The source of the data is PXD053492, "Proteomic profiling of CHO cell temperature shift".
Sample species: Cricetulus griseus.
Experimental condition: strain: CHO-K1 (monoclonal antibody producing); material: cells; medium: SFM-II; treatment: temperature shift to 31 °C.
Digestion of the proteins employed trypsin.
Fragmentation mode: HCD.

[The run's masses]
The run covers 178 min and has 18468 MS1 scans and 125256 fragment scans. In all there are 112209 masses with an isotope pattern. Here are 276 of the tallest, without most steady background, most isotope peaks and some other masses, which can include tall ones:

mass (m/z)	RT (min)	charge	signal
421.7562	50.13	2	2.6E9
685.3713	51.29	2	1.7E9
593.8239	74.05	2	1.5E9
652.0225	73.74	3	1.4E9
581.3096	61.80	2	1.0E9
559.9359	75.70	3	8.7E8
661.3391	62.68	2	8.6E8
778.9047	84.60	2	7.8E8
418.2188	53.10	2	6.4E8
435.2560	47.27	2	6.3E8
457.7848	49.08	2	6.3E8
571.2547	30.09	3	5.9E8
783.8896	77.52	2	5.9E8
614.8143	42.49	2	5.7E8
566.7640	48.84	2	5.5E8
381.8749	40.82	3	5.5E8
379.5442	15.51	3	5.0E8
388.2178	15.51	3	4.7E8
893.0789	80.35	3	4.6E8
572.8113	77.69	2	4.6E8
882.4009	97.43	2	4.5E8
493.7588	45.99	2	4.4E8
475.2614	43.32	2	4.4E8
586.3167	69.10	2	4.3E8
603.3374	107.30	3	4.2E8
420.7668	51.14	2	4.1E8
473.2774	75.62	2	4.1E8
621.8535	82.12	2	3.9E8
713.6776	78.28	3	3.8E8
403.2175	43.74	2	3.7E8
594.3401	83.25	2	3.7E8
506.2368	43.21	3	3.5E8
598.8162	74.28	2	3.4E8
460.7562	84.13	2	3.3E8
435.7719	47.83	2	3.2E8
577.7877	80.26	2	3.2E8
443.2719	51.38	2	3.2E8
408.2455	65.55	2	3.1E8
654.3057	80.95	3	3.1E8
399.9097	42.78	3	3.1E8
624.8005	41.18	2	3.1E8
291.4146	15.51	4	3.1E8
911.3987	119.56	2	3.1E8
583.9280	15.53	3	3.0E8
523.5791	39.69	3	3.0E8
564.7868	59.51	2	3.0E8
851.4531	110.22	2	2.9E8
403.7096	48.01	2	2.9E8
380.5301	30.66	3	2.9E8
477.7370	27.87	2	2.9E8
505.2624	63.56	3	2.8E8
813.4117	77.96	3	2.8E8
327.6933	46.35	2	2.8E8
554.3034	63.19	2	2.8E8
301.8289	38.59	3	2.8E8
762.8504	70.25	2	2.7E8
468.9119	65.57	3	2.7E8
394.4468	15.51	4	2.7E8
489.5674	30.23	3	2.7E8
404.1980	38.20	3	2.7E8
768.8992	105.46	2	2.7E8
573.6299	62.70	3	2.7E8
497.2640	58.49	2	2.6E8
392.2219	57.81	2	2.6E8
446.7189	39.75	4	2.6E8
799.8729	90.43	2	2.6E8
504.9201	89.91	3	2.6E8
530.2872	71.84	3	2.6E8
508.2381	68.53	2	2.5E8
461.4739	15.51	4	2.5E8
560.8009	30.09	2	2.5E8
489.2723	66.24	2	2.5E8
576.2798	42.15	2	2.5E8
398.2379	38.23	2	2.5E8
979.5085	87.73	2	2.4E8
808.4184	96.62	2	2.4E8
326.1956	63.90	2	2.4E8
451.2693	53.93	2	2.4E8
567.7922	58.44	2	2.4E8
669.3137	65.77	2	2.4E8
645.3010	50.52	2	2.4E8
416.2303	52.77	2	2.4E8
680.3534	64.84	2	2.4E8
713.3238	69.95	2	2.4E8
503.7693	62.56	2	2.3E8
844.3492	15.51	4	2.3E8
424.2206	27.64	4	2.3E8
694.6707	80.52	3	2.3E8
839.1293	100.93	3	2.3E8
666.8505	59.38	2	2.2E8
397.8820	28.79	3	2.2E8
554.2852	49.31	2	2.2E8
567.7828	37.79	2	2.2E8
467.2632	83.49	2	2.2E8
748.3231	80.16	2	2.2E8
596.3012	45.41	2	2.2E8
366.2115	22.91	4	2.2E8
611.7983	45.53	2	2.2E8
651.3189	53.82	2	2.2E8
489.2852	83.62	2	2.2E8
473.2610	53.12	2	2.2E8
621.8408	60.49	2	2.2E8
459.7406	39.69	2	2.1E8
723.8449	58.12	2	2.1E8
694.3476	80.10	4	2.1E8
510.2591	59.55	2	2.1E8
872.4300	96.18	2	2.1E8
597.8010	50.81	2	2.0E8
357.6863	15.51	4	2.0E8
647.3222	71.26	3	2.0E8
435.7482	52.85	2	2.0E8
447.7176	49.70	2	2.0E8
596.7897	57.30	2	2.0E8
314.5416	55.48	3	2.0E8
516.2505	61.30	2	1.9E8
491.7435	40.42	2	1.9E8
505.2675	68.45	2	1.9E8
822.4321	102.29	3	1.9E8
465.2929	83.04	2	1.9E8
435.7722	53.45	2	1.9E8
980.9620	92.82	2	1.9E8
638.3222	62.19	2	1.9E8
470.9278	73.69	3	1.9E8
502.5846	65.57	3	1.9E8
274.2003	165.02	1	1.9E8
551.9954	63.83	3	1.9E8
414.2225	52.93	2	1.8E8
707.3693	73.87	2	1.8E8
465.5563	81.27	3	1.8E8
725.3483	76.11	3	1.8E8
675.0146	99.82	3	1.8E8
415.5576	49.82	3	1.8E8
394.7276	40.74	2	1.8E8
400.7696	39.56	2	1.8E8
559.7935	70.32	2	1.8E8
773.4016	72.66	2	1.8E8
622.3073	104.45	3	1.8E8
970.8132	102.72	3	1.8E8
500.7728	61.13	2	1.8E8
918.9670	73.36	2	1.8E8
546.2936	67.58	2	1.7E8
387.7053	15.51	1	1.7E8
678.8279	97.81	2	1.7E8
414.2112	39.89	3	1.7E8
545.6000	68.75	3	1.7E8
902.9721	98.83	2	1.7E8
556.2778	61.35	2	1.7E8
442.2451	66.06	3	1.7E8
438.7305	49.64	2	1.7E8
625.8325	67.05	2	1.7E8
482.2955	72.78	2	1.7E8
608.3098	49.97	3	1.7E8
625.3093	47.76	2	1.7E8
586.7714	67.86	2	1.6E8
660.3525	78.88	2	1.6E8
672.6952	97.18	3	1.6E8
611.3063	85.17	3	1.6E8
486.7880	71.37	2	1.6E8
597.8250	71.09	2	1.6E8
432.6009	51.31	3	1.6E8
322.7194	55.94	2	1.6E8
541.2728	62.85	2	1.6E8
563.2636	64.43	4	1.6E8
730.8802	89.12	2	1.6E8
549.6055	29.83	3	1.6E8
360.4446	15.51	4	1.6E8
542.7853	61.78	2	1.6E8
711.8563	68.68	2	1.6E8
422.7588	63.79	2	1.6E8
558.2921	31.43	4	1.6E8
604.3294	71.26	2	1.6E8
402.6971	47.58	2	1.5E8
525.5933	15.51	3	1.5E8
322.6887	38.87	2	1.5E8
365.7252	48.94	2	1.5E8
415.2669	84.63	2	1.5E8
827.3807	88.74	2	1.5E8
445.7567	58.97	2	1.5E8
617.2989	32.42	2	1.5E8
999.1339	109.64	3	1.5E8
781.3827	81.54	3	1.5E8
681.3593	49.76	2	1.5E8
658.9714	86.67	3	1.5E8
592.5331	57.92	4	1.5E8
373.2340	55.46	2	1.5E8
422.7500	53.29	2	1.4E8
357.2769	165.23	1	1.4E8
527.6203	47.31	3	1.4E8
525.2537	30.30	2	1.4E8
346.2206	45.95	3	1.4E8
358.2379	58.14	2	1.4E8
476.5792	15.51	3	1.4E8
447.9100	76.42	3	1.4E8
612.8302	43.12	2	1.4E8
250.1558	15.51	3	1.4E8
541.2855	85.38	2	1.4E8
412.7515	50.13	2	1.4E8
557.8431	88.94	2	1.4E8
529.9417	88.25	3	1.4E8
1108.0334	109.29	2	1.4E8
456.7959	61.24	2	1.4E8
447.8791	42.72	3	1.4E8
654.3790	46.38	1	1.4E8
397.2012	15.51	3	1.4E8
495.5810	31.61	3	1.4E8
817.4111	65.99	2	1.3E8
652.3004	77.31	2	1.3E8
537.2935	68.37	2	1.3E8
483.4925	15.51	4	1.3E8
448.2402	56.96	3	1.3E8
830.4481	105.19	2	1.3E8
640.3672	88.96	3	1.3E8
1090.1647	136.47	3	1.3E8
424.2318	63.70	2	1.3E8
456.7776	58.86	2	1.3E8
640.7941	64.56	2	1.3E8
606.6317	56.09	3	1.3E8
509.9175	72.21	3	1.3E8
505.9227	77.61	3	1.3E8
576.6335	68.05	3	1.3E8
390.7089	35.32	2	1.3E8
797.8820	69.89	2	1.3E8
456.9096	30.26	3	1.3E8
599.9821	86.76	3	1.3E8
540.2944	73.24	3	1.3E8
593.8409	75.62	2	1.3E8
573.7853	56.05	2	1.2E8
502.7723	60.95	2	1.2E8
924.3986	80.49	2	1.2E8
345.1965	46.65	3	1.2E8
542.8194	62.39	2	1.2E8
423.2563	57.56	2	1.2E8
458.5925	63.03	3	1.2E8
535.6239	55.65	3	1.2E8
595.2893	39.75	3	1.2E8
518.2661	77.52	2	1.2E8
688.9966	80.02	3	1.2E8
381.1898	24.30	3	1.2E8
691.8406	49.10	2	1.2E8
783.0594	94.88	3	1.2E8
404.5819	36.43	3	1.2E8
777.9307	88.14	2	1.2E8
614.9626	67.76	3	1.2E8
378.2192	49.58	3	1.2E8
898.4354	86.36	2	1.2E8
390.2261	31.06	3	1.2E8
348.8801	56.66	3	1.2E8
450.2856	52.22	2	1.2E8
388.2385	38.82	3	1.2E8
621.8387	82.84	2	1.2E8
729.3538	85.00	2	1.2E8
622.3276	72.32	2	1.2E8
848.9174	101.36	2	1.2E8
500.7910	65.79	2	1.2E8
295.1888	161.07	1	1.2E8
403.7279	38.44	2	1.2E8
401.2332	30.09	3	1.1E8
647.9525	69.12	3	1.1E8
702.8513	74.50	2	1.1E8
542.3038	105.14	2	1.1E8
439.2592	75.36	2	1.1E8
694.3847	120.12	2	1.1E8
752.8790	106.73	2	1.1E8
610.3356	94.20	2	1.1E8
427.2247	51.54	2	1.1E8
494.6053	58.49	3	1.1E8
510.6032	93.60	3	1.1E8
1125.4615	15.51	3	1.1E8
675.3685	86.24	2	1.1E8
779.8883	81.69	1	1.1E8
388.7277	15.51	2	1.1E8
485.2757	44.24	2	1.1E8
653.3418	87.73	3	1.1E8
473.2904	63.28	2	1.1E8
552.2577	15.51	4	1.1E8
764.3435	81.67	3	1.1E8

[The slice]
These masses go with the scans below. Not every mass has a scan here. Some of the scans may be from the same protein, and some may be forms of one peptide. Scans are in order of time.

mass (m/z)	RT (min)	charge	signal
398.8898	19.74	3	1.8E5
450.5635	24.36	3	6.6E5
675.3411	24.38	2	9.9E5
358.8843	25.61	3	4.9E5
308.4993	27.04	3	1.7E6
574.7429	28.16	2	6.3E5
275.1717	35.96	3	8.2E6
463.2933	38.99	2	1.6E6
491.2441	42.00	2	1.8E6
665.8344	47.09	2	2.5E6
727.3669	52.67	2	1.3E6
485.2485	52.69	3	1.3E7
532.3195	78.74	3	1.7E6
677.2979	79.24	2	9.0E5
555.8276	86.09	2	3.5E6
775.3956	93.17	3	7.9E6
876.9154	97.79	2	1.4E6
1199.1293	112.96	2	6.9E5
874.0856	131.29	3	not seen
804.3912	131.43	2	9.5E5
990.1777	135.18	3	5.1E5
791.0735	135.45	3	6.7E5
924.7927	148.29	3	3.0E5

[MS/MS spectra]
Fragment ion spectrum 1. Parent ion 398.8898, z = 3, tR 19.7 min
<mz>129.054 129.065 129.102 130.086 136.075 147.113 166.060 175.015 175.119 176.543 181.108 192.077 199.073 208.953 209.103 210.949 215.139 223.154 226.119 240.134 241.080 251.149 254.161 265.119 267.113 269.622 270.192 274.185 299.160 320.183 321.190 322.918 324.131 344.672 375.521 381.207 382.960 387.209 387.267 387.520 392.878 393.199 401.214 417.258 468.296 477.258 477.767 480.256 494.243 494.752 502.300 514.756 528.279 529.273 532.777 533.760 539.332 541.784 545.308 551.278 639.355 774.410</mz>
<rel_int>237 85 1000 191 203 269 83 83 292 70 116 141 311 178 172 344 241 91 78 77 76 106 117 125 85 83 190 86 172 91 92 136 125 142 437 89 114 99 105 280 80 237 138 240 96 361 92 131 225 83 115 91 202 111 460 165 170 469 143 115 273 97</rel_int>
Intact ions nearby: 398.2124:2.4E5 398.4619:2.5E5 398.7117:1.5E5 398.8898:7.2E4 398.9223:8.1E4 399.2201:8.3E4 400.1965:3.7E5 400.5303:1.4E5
Fragment annotation: nothing assigned
Candidate sequences: unknown

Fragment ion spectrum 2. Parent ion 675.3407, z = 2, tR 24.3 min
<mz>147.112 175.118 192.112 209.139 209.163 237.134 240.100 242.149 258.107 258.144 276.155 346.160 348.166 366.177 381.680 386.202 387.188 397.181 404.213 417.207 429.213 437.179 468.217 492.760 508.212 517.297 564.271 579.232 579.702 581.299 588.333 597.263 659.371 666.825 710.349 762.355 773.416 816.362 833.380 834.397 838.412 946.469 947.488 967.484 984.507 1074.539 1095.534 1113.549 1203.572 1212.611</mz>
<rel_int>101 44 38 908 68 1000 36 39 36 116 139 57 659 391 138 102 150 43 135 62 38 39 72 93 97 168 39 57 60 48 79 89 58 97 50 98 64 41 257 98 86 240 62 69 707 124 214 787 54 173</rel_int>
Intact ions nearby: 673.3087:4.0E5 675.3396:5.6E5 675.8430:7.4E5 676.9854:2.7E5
Fragment annotation: y1 147.112, y2 276.155, y3 404.213, y4 517.297, y5 588.333, y6 659.371, y7 773.416, y9 984.507, y9 2+ 492.760, y10 1113.549, y11 1212.611, b2 237.134, b3 366.177, b6 2+ 346.160, b7 762.355, b7 2+ 381.680, b8 833.380, b9 946.469, b10 1074.539, b11 1203.572, y2-H2O 258.144, y3-H2O 386.202, y3-NH3 387.188, y9-NH3 967.484, y10-H2O 1095.534, b3-H2O 348.166, b8-NH3 816.362, a2 209.139, prec-NH3 2+ 666.825, IQ internal 242.149, QE internal 258.107, PNNA internal 397.181, PNNAA internal 468.217, PNNAAI internal 581.299
Candidate sequences: {"HVEPNNAAIQEK": "confident, 99%"}
From: Hydroxyacylglutathione hydrolase, mitochondrial (Hagh, A0A8C2QHV2)

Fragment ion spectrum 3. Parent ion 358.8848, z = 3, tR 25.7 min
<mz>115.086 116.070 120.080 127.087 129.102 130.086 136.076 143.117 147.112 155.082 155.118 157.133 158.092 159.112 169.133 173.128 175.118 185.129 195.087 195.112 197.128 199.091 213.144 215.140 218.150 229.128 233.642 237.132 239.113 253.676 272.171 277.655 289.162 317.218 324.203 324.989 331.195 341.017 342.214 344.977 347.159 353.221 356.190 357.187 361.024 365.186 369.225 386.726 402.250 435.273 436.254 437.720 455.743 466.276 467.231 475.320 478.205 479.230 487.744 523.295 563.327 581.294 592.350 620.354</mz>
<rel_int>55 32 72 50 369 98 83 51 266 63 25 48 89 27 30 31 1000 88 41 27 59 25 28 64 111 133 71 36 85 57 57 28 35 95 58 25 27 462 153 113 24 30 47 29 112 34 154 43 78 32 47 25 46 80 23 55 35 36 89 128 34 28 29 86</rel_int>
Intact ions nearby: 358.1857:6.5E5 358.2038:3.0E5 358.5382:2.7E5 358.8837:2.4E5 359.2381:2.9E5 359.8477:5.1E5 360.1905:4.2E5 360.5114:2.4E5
Fragment annotation: y1 175.118, y2 272.171, y3 369.225, y4 466.276, y4 2+ 233.642, y5 523.295, y1-NH3 158.092, b2-H2O 2+ 120.080, b4-H2O 435.273, b4-NH3 436.254
Candidate sequences: {"QKPVVGPPPR": "confident, 98%"}
From: Tudor domain-containing protein 3 (H671_1g1974, A0A061ILG4)

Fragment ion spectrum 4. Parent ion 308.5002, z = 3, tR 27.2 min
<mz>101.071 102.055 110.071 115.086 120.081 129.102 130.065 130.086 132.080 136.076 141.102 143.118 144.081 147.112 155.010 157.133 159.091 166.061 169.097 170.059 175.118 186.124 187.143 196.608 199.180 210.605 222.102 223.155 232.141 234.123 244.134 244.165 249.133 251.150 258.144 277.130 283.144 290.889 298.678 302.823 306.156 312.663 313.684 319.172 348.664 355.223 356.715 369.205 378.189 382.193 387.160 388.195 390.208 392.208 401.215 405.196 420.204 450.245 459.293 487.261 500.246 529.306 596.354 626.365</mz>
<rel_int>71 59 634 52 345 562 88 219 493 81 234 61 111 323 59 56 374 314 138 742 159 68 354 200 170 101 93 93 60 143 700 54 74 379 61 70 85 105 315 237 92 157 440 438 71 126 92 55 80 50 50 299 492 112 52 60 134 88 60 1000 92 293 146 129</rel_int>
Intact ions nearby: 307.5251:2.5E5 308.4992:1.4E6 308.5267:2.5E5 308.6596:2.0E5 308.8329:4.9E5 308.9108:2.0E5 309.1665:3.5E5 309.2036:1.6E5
Fragment annotation: y1 175.118, y2 232.141, y3 319.172, y4 390.208, y5 487.261, y5 2+ 244.134, y6 2+ 312.663, y7 2+ 369.205, prec-NH3 3+ 302.823, HPA internal 306.156, imm. H 110.071, imm. W 159.091
Candidate sequences: {"WIHPASGR": "confident, 99%"}
From: GTP:AMP phosphotransferase AK3, mitochondrial (Ak3, G3HS21)

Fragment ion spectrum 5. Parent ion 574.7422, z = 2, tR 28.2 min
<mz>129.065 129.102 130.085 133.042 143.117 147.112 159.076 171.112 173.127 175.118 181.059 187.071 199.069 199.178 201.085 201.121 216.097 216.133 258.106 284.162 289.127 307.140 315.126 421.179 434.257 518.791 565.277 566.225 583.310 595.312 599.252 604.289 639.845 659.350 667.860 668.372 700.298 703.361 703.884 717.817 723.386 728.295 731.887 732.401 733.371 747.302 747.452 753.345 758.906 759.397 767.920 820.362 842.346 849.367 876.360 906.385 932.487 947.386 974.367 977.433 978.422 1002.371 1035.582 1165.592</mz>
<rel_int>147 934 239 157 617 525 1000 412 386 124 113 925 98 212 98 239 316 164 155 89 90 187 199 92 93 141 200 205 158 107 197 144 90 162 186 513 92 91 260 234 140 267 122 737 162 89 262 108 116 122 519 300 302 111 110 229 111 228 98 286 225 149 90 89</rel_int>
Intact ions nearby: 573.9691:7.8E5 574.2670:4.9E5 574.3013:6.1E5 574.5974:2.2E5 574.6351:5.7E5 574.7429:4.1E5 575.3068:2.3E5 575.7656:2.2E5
Fragment annotation: y1 147.112, y2 307.140, y3 421.179, y7 849.367, b5 599.252, b6 728.295, b7 842.346, b8 1002.371, y1-H2O 129.102, y1-NH3 130.085, y2-H2O 289.127, a6 700.298, a8 974.367, prec-NH3 2+ 566.225, imm. C(cam) 133.042
Candidate sequences: {"C[Pyro-carbamidomethyl]REVAENC[Carbamidomethyl]K": "possible, 40%"}
From: Isocitrate dehydrogenase [NAD] subunit, mitochondrial (Idh3a, A0A8C2M7Q8), if the peptide is right

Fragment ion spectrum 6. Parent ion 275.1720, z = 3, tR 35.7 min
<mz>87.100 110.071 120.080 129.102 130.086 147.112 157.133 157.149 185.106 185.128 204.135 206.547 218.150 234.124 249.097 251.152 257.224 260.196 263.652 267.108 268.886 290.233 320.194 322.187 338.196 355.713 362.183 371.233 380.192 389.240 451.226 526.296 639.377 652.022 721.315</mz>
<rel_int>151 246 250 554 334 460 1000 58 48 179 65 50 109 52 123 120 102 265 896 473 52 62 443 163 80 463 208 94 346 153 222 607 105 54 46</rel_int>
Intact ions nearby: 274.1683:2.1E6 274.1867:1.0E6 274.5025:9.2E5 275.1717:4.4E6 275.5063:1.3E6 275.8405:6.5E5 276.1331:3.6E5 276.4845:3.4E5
Fragment annotation: y1 147.112, y2 260.196, y3 389.240, y4 526.296, y4 2+ 263.652, y5 639.377, y5 2+ 320.194, y6 2+ 355.713, b2 185.128, y1-H2O 129.102, y1-NH3 130.086, y3-H2O 371.233, a2 157.133, HE-H2O internal 249.097, LH internal 251.152, HE internal 267.108, ALH internal 322.187, LHE-H2O internal 362.183, LHE internal 380.192, ALHE internal 451.226, imm. H 110.071
Candidate sequences: {"LALHELK": "confident, 99%"}
From: GTP:AMP phosphotransferase AK3, mitochondrial (Ak3, G3HS21)

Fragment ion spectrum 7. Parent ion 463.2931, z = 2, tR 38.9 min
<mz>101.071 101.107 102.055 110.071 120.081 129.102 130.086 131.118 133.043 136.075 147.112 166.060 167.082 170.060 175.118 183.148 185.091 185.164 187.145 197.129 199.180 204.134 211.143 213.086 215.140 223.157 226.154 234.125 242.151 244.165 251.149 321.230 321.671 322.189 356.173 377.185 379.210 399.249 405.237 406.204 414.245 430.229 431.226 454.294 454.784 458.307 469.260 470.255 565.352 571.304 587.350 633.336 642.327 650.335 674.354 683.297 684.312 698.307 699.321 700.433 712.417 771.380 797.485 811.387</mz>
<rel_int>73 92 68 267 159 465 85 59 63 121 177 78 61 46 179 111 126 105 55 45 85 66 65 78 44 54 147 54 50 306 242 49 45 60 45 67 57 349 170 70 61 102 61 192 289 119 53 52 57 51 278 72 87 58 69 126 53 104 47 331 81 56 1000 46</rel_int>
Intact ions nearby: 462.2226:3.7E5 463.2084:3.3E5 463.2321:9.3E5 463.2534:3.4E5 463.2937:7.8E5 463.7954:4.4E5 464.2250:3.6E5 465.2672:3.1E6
Fragment annotation: y1 175.118, y4 458.307, y5 587.350, y6 700.433, y7 797.485, y7 2+ 399.249, b2 226.154, b3-H2O 321.230, a1 101.107, prec-NH3 2+ 454.784, imm. E 102.055
Candidate sequences: {"KPLEAVLR": "confident, 99%"}
From: Metastasis associated 1 (Mta1, A0A8C2QND7)

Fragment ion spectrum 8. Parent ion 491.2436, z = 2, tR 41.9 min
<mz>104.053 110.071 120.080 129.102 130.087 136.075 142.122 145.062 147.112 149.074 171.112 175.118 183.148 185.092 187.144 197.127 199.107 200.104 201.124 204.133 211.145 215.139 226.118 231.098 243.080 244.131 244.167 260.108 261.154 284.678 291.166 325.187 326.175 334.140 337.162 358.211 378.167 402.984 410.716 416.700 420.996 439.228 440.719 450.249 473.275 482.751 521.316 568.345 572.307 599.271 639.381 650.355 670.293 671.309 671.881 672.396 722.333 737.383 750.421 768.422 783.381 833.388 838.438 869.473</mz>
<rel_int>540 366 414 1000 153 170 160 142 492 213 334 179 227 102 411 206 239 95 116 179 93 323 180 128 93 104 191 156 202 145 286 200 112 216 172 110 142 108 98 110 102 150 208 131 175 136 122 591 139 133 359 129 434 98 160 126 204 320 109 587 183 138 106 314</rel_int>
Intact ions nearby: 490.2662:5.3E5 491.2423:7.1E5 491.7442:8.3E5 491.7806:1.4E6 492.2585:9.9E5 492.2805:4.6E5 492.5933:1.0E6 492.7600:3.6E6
Fragment annotation: y3 334.140, y7 670.293, y8 783.381, y9 2+ 440.719, b2 199.107, a2 171.112, imm. M 104.053, imm. H 110.071
Candidate sequences: {"TPIAAGHPSM": "likely, 75%"}
From: Isocitrate dehydrogenase [NAD] subunit, mitochondrial (Idh3a, A0A8C2M7Q8), if the peptide is right

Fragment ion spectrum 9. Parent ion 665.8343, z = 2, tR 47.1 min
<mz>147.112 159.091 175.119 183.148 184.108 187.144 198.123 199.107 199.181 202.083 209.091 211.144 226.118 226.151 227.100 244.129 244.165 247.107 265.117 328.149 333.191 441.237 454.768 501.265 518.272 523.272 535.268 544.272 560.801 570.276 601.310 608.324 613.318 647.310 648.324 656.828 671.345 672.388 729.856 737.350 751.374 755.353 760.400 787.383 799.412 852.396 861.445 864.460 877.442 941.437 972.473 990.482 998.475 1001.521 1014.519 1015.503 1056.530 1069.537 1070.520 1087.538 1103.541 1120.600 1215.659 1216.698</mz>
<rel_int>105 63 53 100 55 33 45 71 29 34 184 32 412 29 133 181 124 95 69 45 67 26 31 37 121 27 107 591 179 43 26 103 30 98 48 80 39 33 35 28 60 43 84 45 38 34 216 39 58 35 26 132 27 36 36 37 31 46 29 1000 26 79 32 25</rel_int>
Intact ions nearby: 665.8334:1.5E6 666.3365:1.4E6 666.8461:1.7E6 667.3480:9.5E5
Fragment annotation: y1 147.112, y2 333.191, y4 518.272, y5 647.310, y6 760.400, y7 861.445, y8 990.482, y9 1087.538, y9 2+ 544.272, y10 2+ 608.324, b2 244.129, b9 998.475, y8-H2O 972.473, y9-H2O 1069.537, y9-NH3 1070.520, y9-H2O 2+ 535.268, b2-H2O 226.118, b2-NH3 227.100, prec-H2O 2+ 656.828, PET internal 328.149, PETLE internal 570.276, imm. W 159.091
Candidate sequences: {"DKPETLEGQWK": "confident, 99%"}
From: Methylsterol monooxygenase 1 isoform X1 (Msmo1, A0A3L7IEU5)

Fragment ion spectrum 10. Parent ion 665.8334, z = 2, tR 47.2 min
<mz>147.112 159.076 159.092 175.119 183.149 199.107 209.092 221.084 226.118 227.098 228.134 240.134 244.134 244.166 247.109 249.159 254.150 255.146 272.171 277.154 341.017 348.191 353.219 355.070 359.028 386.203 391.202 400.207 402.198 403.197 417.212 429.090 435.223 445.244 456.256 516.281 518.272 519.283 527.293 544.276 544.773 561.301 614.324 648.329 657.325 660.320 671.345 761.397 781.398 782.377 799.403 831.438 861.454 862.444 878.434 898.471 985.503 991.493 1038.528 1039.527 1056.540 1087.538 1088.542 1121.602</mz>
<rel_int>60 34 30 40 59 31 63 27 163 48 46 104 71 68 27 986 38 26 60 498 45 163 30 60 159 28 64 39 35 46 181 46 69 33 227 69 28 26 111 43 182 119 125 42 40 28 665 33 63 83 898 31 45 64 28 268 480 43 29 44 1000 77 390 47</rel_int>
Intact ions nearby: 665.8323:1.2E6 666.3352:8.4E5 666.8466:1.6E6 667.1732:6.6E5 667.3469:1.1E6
The same precursor as scan 9 and at about the same time. Shared peaks include scan 9's b2, y1, y4, y7, y9 and y9 2+.
Fragment annotation: y1 147.112, y4 518.272, y7 861.454, y9 1087.538, y9 2+ 544.276, b2 244.134, b2-H2O 226.118, prec-NH3 2+ 657.325, imm. W 159.092
Candidate sequences: {"DKPETLEGQWK": "probable, 90%"}
From: Methylsterol monooxygenase 1 isoform X1 (Msmo1, A0A3L7IEU5)

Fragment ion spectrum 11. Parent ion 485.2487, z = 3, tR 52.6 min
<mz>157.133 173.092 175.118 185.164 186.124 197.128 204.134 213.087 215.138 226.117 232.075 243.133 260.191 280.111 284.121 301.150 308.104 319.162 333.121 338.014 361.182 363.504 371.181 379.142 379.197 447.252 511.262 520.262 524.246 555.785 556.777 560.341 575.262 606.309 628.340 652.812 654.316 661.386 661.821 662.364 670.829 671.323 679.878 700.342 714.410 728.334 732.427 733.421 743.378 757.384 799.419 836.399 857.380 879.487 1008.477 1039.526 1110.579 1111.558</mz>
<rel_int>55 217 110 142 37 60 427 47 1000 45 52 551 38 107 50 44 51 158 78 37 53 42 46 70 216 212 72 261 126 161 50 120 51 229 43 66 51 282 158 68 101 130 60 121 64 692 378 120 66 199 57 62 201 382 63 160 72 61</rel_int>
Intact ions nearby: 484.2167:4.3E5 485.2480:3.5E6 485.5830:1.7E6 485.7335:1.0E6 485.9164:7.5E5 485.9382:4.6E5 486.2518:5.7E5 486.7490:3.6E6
Fragment annotation: y2 204.134, y3 319.162, y4 447.252, y5 560.341, y6 661.386, y7 732.427, y8 879.487, y9 1039.526, y9 2+ 520.262, y10 1110.579, y10 2+ 555.785, y11 2+ 606.309, y12 2+ 670.829, b2 243.133, b12 2+ 654.316, y2-H2O 186.124, y3-H2O 301.150, y7-H2O 714.410, y9-H2O 2+ 511.262, y12-H2O 2+ 661.821, a2 215.138, TA internal 173.092, AC[Carbamidomethyl] internal 232.075, C[Carbamidomethyl]F-CO internal 280.111, C[Carbamidomethyl]F internal 308.104, TAC[Carbamidomethyl] internal 333.121, AC[Carbamidomethyl]F internal 379.142
Candidate sequences: {"IETAC[Carbamidomethyl]FATIKDGK": "confident, 99%"}
From: Isocitrate dehydrogenase [NAD] subunit, mitochondrial (Idh3a, A0A8C2M7Q8)

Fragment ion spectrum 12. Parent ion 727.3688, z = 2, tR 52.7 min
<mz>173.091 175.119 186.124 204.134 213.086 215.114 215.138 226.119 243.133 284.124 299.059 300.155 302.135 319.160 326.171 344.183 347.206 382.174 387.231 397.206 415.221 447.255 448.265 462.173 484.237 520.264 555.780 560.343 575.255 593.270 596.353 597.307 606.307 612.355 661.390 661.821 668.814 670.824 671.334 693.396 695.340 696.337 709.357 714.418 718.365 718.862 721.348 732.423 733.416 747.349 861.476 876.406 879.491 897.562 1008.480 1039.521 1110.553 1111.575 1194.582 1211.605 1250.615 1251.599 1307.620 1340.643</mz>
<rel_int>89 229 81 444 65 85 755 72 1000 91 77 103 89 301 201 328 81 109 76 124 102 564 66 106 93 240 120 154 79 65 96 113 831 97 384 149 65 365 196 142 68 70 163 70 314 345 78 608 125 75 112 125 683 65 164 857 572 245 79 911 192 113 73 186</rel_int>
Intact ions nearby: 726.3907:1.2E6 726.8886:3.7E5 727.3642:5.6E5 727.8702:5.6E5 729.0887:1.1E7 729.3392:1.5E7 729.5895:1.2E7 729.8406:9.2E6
Same neutral mass as scan 11, at another charge and at about the same time. Recurring here: that scan's y6, y7, y8, y9, y9 2+, y10 2+, y11 2+ and y12 2+.
Fragment annotation: y2 204.134, y3 319.160, y4 447.255, y5 560.343, y6 661.390, y7 732.423, y8 879.491, y9 1039.521, y9 2+ 520.264, y10 1110.553, y10 2+ 555.780, y11 1211.605, y11 2+ 606.307, y12 1340.643, y12 2+ 670.824, b2 243.133, b3 344.183, b4 415.221, b5 575.255, b11 1250.615, b12 1307.620, y2-H2O 186.124, y3-NH3 302.135, y7-H2O 714.418, y8-H2O 861.476, y11-NH3 1194.582, y11-H2O 2+ 597.307, y12-H2O 2+ 661.821, b3-H2O 326.171, b4-H2O 397.206, b8-H2O 876.406, a2 215.138, prec-H2O 2+ 718.365, prec-NH3 2+ 718.862, TA internal 173.091
Candidate sequences: {"IETAC[Carbamidomethyl]FATIKDGK": "confident, 99%"}
From: Isocitrate dehydrogenase [NAD] subunit, mitochondrial (Idh3a, A0A8C2M7Q8)

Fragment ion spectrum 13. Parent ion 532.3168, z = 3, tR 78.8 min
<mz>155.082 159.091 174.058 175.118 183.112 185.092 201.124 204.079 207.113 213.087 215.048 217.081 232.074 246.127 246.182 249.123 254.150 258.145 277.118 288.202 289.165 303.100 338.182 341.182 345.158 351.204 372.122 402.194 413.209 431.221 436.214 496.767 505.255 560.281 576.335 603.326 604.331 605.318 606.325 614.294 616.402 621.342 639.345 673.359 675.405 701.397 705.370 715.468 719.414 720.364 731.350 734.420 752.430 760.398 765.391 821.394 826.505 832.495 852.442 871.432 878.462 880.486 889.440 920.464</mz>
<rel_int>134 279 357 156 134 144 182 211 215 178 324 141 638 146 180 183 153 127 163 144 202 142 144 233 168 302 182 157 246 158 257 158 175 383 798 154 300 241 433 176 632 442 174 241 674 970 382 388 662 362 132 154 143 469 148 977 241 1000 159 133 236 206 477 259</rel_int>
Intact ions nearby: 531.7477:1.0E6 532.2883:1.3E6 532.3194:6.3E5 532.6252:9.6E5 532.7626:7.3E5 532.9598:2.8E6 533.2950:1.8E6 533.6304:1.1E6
Fragment annotation: y2 246.182, y6 616.402, y7 715.468, b2 201.124, b3 338.182, b6 639.345, b7 752.430, b8 880.486, y8-NH3 826.505, b2-H2O 183.112, b6-H2O 621.342, b7-H2O 734.420
Candidate sequences: {"VTHLSTLQVGSLIVK": "probable, 90%"}
From: Hydroxyacylglutathione hydrolase, mitochondrial (Hagh, A0A8C2QHV2)
Likely co-fragmented peptide: AC[Carbamidomethyl]LLC[Carbamidomethyl]SLVK (2+), giving b2 232.074, b3 345.158, y5 606.325, y6 719.414, y7 832.495

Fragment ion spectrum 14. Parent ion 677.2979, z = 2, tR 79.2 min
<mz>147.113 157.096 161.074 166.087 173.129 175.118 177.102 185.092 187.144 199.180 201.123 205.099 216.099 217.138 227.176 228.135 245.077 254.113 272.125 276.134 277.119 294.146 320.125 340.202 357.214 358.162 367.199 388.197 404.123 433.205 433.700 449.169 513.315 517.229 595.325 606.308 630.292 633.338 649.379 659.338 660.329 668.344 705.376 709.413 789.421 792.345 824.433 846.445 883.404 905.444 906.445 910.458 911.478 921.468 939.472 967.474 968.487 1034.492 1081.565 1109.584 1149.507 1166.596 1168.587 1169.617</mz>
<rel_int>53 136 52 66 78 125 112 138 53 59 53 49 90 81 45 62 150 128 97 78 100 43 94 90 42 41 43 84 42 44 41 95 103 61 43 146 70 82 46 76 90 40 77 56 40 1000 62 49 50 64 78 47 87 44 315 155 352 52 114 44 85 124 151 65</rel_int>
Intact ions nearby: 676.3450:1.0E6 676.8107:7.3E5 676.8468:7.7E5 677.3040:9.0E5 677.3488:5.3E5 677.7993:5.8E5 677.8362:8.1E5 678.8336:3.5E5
Fragment annotation: y1 175.118, y6 792.345, y7 905.444, y8 1034.492, y9 1149.507, b2 205.099, b3 320.125, b4 449.169, a2 177.102, DEL internal 358.162
Candidate sequences: {"GFDELPLC[Carbamidomethyl]SC[Carbamidomethyl]R": "confident, 99%"}
From: [histone H3]-lysine(9) N-methyltransferase (Ehmt2, A0A8C2MWS8)

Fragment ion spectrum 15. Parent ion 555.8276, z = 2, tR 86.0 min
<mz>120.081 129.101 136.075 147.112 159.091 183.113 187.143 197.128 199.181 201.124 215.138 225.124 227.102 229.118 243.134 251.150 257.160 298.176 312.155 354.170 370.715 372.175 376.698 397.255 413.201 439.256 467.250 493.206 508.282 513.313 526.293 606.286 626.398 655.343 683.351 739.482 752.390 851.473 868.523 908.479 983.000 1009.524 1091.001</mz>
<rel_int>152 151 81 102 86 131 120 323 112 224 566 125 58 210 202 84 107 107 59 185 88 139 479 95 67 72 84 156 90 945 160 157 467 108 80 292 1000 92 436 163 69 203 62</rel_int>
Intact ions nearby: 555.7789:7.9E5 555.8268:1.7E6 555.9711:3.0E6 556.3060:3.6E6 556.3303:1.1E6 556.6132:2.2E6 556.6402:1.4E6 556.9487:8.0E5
Fragment annotation: y4 513.313, y4 2+ 257.160, y5 626.398, y6 739.482, y7 868.523, b2 243.134, b3 372.175, b2-H2O 225.124, b4-H2O 467.250, a2 215.138
Candidate sequences: {"EIEIIPLQR": "confident, 99%"}
From: Inositol-1-monophosphatase (Impa1, A0A8C2N6V6)

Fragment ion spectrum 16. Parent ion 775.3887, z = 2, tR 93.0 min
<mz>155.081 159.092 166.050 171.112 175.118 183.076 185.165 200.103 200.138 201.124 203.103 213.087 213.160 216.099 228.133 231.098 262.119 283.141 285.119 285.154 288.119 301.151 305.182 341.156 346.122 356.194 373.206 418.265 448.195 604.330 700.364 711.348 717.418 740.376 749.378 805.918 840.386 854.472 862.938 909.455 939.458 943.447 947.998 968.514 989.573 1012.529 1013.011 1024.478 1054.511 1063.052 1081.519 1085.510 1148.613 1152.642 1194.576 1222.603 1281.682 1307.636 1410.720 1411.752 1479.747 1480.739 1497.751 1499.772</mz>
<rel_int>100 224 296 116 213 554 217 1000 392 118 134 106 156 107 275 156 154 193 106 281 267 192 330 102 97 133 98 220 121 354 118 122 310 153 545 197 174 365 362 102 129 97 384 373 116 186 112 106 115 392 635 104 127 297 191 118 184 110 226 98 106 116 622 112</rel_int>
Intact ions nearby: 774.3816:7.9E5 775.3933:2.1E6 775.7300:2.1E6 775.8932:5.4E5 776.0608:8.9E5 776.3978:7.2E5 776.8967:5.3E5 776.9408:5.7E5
Fragment annotation: y1 175.118, y7 909.455, y8 1024.478, y9 1081.519, y10 1194.576, b2 171.112, b3 285.154, b4 356.194
Candidate sequences: {"LGNALGDFTC[Carbamidomethyl]VNLR": "probable, 90%"}
From: F-box/WD repeat-containing protein 8 (A0A8C2N827)
Likely co-fragmented peptide: AQTEGINISEEALNHLGEIGTK (3+), giving b2 200.103, b3 301.151, y3 305.182, y4 418.265, y6 604.330, y8 854.472, y9 968.514, y12 1281.682, y13 1410.720, y14 1497.751

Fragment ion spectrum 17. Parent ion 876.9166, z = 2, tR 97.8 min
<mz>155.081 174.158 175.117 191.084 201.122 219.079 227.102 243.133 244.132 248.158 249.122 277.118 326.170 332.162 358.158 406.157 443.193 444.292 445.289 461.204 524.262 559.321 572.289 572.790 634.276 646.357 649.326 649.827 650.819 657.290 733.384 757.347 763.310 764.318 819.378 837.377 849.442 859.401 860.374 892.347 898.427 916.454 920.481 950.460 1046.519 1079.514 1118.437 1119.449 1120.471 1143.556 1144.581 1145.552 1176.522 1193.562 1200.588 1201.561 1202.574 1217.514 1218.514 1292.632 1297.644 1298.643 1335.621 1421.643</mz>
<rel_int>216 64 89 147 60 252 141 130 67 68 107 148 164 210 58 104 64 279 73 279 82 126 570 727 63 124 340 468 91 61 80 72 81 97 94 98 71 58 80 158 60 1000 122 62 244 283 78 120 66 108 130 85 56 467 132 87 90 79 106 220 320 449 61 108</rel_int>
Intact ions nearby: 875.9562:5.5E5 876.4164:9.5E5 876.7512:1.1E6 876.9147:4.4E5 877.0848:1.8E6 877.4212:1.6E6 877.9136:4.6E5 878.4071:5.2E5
Fragment annotation: nothing assigned
Candidate sequences: unassigned
Part of the spectrum fits: FEEVEEEPEVIPGPPSESPGMLTK (3+), giving y2 248.158, b2 277.118, b5 634.276, y6 646.357, b6 763.310, y10 1046.519, y12 1200.588, b10 1217.514, y13 1297.644

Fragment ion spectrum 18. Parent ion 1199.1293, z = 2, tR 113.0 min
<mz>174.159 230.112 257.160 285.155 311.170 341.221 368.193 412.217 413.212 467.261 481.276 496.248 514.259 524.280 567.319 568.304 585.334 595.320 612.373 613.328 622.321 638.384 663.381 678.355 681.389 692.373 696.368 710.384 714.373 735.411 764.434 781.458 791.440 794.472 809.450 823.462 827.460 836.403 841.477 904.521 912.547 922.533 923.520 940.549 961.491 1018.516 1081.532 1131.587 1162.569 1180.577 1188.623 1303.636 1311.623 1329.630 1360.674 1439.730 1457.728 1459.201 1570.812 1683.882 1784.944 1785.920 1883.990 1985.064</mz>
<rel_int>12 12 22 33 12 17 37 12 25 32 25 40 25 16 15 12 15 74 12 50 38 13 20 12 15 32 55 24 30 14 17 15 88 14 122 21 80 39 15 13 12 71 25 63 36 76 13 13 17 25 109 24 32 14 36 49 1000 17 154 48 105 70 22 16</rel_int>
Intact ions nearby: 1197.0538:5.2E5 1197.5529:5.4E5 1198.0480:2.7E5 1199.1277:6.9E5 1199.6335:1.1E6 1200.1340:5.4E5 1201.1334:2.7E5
Fragment annotation: y6 622.321, y7 735.411, y9 961.491, y10 1018.516, y12 1188.623, y13 1303.636, y14 1360.674, y15 1457.728, y16 1570.812, y17 1683.882, y18 1784.944, y19 1883.990, y20 1985.064, b4 285.155, b5 413.212, b6 514.259, b7 613.328, b8 714.373, b9 827.460, b10 940.549, y15-H2O 1439.730, b6-H2O 496.248, b7-H2O 595.320, b8-H2O 696.368, b9-H2O 809.450, b10-H2O 922.533, b10-NH3 923.520, a4 257.160, a7 585.334, a10 912.547, QT internal 230.112
Candidate sequences: {"AGGVQTVTLIPGDGIGPEISASVMK": "confident, 99%"}
From: Isocitrate dehydrogenase [NAD] subunit, mitochondrial (Idh3a, A0A8C2M7Q8)

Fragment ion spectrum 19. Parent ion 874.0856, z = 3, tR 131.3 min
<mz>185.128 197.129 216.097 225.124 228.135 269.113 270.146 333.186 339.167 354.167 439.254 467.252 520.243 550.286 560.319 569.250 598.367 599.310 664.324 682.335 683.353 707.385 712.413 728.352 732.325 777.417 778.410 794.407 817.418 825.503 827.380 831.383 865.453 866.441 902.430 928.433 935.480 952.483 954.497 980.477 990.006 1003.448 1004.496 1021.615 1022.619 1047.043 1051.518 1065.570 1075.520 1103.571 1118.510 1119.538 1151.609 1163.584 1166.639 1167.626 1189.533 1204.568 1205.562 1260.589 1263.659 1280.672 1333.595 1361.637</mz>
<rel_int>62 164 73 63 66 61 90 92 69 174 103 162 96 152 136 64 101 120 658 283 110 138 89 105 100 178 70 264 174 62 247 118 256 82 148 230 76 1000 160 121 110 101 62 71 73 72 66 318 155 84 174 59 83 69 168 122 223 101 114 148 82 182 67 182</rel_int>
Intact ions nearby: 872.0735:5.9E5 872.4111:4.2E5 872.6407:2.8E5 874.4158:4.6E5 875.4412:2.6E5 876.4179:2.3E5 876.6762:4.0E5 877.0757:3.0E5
Fragment annotation: y4 550.286, y5 664.324, y6 827.380, y7 928.433, y8 1075.520, y9 1204.568, y10 1333.595, b5 520.243, b8 817.418, y9 isotope 1205.562
Candidate sequences: {"YAVGEPTVPSTLAEEFTYNPFMR at M+1": "probable, 90%"}
From: Hydroxyacylglutathione hydrolase, mitochondrial (Hagh, A0A8C2QHV2)

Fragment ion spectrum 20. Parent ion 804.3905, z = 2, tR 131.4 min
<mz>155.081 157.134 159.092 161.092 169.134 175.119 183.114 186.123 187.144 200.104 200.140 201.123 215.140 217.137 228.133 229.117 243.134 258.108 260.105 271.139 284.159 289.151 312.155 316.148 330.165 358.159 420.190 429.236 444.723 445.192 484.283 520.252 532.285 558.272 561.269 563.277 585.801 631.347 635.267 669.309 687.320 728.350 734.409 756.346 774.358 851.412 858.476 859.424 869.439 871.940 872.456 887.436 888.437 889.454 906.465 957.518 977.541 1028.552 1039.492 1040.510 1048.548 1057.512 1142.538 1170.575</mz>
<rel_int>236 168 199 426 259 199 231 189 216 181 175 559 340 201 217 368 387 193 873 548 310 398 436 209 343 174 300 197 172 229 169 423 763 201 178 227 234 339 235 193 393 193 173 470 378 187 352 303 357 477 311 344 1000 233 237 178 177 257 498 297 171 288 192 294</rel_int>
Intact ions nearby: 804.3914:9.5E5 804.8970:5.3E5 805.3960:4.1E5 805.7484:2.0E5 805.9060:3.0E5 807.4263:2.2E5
Fragment annotation: y2 161.092, y3 289.151, y4 420.190, b2 201.123, b3 330.165, b4 429.236, b5 558.272, b6 687.320, b7 774.358, b8 887.436, y3-H2O 271.139, b2-H2O 183.114, b3-H2O 312.155, b6-H2O 669.309, b7-H2O 756.346, b8-H2O 869.439, b10-H2O 1057.512, b11-H2O 1170.575, SEV internal 316.148, EVE internal 358.159, SEVE internal 445.192
Candidate sequences: {"LSEVEESISTLMQAA": "confident, 99%"}
From: COMM domain-containing protein 1 (Commd1, G3HDR1)

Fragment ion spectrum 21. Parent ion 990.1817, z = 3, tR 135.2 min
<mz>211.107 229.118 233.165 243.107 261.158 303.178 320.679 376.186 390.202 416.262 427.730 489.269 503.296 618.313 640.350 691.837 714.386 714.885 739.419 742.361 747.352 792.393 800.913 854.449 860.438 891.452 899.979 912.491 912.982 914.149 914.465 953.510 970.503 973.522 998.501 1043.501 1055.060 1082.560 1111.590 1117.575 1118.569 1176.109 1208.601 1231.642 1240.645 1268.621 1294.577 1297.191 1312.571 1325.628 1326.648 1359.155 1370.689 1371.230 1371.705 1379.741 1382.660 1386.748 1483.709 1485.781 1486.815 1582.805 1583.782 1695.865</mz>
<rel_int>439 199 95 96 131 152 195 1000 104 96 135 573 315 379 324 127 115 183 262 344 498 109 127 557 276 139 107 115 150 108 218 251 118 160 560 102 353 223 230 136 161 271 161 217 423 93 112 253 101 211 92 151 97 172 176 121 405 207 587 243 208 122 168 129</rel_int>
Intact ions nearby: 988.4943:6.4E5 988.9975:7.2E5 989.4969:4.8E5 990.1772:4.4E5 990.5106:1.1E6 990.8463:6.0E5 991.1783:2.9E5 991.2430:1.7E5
Fragment annotation: y3 303.178, y4 416.262, y5 503.296, y6 640.350, y6 2+ 320.679, y7 739.419, y8 854.449, y8 2+ 427.730, y9 953.510, y10 1082.560, y12 1268.621, y13 1325.628, y14 1382.660, y14 2+ 691.837, y15 1483.709, y15 2+ 742.361, y16 1582.805, y17 1695.865, y18 2+ 912.491, y20 2+ 998.501, y21 2+ 1055.060, y22 2+ 1111.590, y23 2+ 1176.109, y24 2+ 1240.645, y25 2+ 1297.191, y26 2+ 1370.689, b2 229.118, b3 376.186, b4 489.269, b5 618.313, b6 747.352, b7 860.438, b8 973.522, b12 1386.748, y24-H2O 2+ 1231.642, b2-H2O 211.107, FL-CO internal 233.165, FL internal 261.158, FLE internal 390.202
Candidate sequences: {"[Acetyl]-SVFLEELLGDKLVTGGGEEVDVHSLGAR": "confident, 99%"}
From: Nucleoredoxin (Nxn, A0A8C2M2Q5)

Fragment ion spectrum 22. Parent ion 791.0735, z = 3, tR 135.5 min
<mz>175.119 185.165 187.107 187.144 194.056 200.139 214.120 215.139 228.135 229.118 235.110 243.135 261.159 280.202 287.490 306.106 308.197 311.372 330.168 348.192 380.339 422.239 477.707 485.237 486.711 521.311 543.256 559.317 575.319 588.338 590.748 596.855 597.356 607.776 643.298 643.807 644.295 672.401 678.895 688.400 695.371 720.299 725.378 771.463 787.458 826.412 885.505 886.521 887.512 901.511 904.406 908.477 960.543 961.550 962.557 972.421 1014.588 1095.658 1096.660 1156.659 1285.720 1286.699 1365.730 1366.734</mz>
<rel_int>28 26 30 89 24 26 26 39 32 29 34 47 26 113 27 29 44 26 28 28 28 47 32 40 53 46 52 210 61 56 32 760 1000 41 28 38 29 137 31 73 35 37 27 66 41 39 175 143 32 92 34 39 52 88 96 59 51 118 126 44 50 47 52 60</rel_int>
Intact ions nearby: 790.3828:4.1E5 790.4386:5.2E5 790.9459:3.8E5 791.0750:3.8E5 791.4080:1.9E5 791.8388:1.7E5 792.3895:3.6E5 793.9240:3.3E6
Fragment annotation: y2 261.159, y3 348.192, y5 575.319, y6 688.400, y7 787.458, y8 901.511, y9 1014.588, y11 1156.659, y12 1285.720, b9 972.421
Candidate sequences: {"QALMDNANNLEAALNVLLNSNK at M+1": "probable, 90%"}
From: Tudor domain-containing protein 3 (H671_1g1974, A0A061ILG4)

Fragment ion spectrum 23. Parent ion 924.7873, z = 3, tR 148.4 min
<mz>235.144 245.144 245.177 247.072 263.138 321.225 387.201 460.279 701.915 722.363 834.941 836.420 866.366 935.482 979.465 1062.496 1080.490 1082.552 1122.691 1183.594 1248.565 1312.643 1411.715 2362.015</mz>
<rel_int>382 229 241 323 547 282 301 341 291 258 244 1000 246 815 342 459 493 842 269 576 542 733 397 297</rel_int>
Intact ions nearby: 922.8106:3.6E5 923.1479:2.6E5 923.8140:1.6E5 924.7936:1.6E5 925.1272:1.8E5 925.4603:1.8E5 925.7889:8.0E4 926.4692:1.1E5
Fragment annotation: y4 460.279, y6 722.363, y7 836.420, y8 935.482, y9 1082.552, y10 1183.594, y11 1312.643, y12 1411.715, b2 263.138, b7 866.366, b9 1080.490, b11 1248.565, b9-H2O 1062.496, a2 235.144
Candidate sequences: {"YVMDVEEITPAIVETFVNDFLAEK": "confident, 99%"}
From: Nucleoredoxin (Nxn, A0A8C2M2Q5)

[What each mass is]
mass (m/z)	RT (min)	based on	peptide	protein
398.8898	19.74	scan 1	unknown	-
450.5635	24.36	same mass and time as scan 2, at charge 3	HVEPNNAAIQEK	Hagh
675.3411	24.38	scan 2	HVEPNNAAIQEK	Hagh
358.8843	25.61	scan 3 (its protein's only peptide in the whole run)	QKPVVGPPPR	Tudor domain-containing protein 3 (A0A061ILG4) (rests on one peptide)
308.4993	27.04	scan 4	WIHPASGR	Ak3
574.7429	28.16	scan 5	C[Pyro-carbamidomethyl]REVAENC[Carbamidomethyl]K (only a guess)	Idh3a, if the peptide is right
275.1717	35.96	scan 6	LALHELK	Ak3
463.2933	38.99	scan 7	KPLEAVLR	Mta1
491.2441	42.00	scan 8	TPIAAGHPSM (uncertain)	Idh3a, if the peptide is right
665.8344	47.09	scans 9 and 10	DKPETLEGQWK	Msmo1
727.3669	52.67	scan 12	IETAC[Carbamidomethyl]FATIKDGK	Idh3a
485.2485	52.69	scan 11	IETAC[Carbamidomethyl]FATIKDGK	Idh3a
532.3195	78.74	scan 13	VTHLSTLQVGSLIVK	Hagh
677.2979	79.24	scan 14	GFDELPLC[Carbamidomethyl]SC[Carbamidomethyl]R	Ehmt2
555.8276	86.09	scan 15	EIEIIPLQR	Impa1
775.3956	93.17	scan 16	LGNALGDFTC[Carbamidomethyl]VNLR	F-box/WD repeat-containing protein 8 (A0A8C2N827)
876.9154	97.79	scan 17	unknown	-
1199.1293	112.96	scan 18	AGGVQTVTLIPGDGIGPEISASVMK	Idh3a
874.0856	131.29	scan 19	YAVGEPTVPSTLAEEFTYNPFMR at M+1	Hagh
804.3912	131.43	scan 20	LSEVEESISTLMQAA	Commd1
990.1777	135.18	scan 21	[Acetyl]-SVFLEELLGDKLVTGGGEEVDVHSLGAR	Nxn
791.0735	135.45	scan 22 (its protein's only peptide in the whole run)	QALMDNANNLEAALNVLLNSNK at M+1	Tudor domain-containing protein 3 (A0A061ILG4) (rests on one peptide)
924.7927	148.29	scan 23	YVMDVEEITPAIVETFVNDFLAEK	Nxn

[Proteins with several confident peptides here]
- Scans 2, 13 and 19: 3 peptides of Hydroxyacylglutathione hydrolase, mitochondrial (Hagh, A0A8C2QHV2). These scans cover residues 138-152, 234-245 and 253-275 of its 309 residues.
- Scans 3 and 22: 2 peptides of Tudor domain-containing protein 3 (H671_1g1974, A0A061ILG4). These scans cover residues 392-423 of its 850 residues.
- Scans 4 and 6: 2 peptides of GTP:AMP phosphotransferase AK3, mitochondrial (Ak3, G3HS21). These scans cover residues 74-80 and 129-136 of its 227 residues.
- Scans 11, 12 and 18: 2 peptides of Isocitrate dehydrogenase [NAD] subunit, mitochondrial (Idh3a, A0A8C2M7Q8). These scans cover residues 44-68 and 343-355 of its 382 residues. Scans 5 and 8 may belong here too.
- Scans 21 and 23: 2 peptides of Nucleoredoxin (Nxn, A0A8C2M2Q5). These scans cover residues 2-29 and 406-429 of its 435 residues.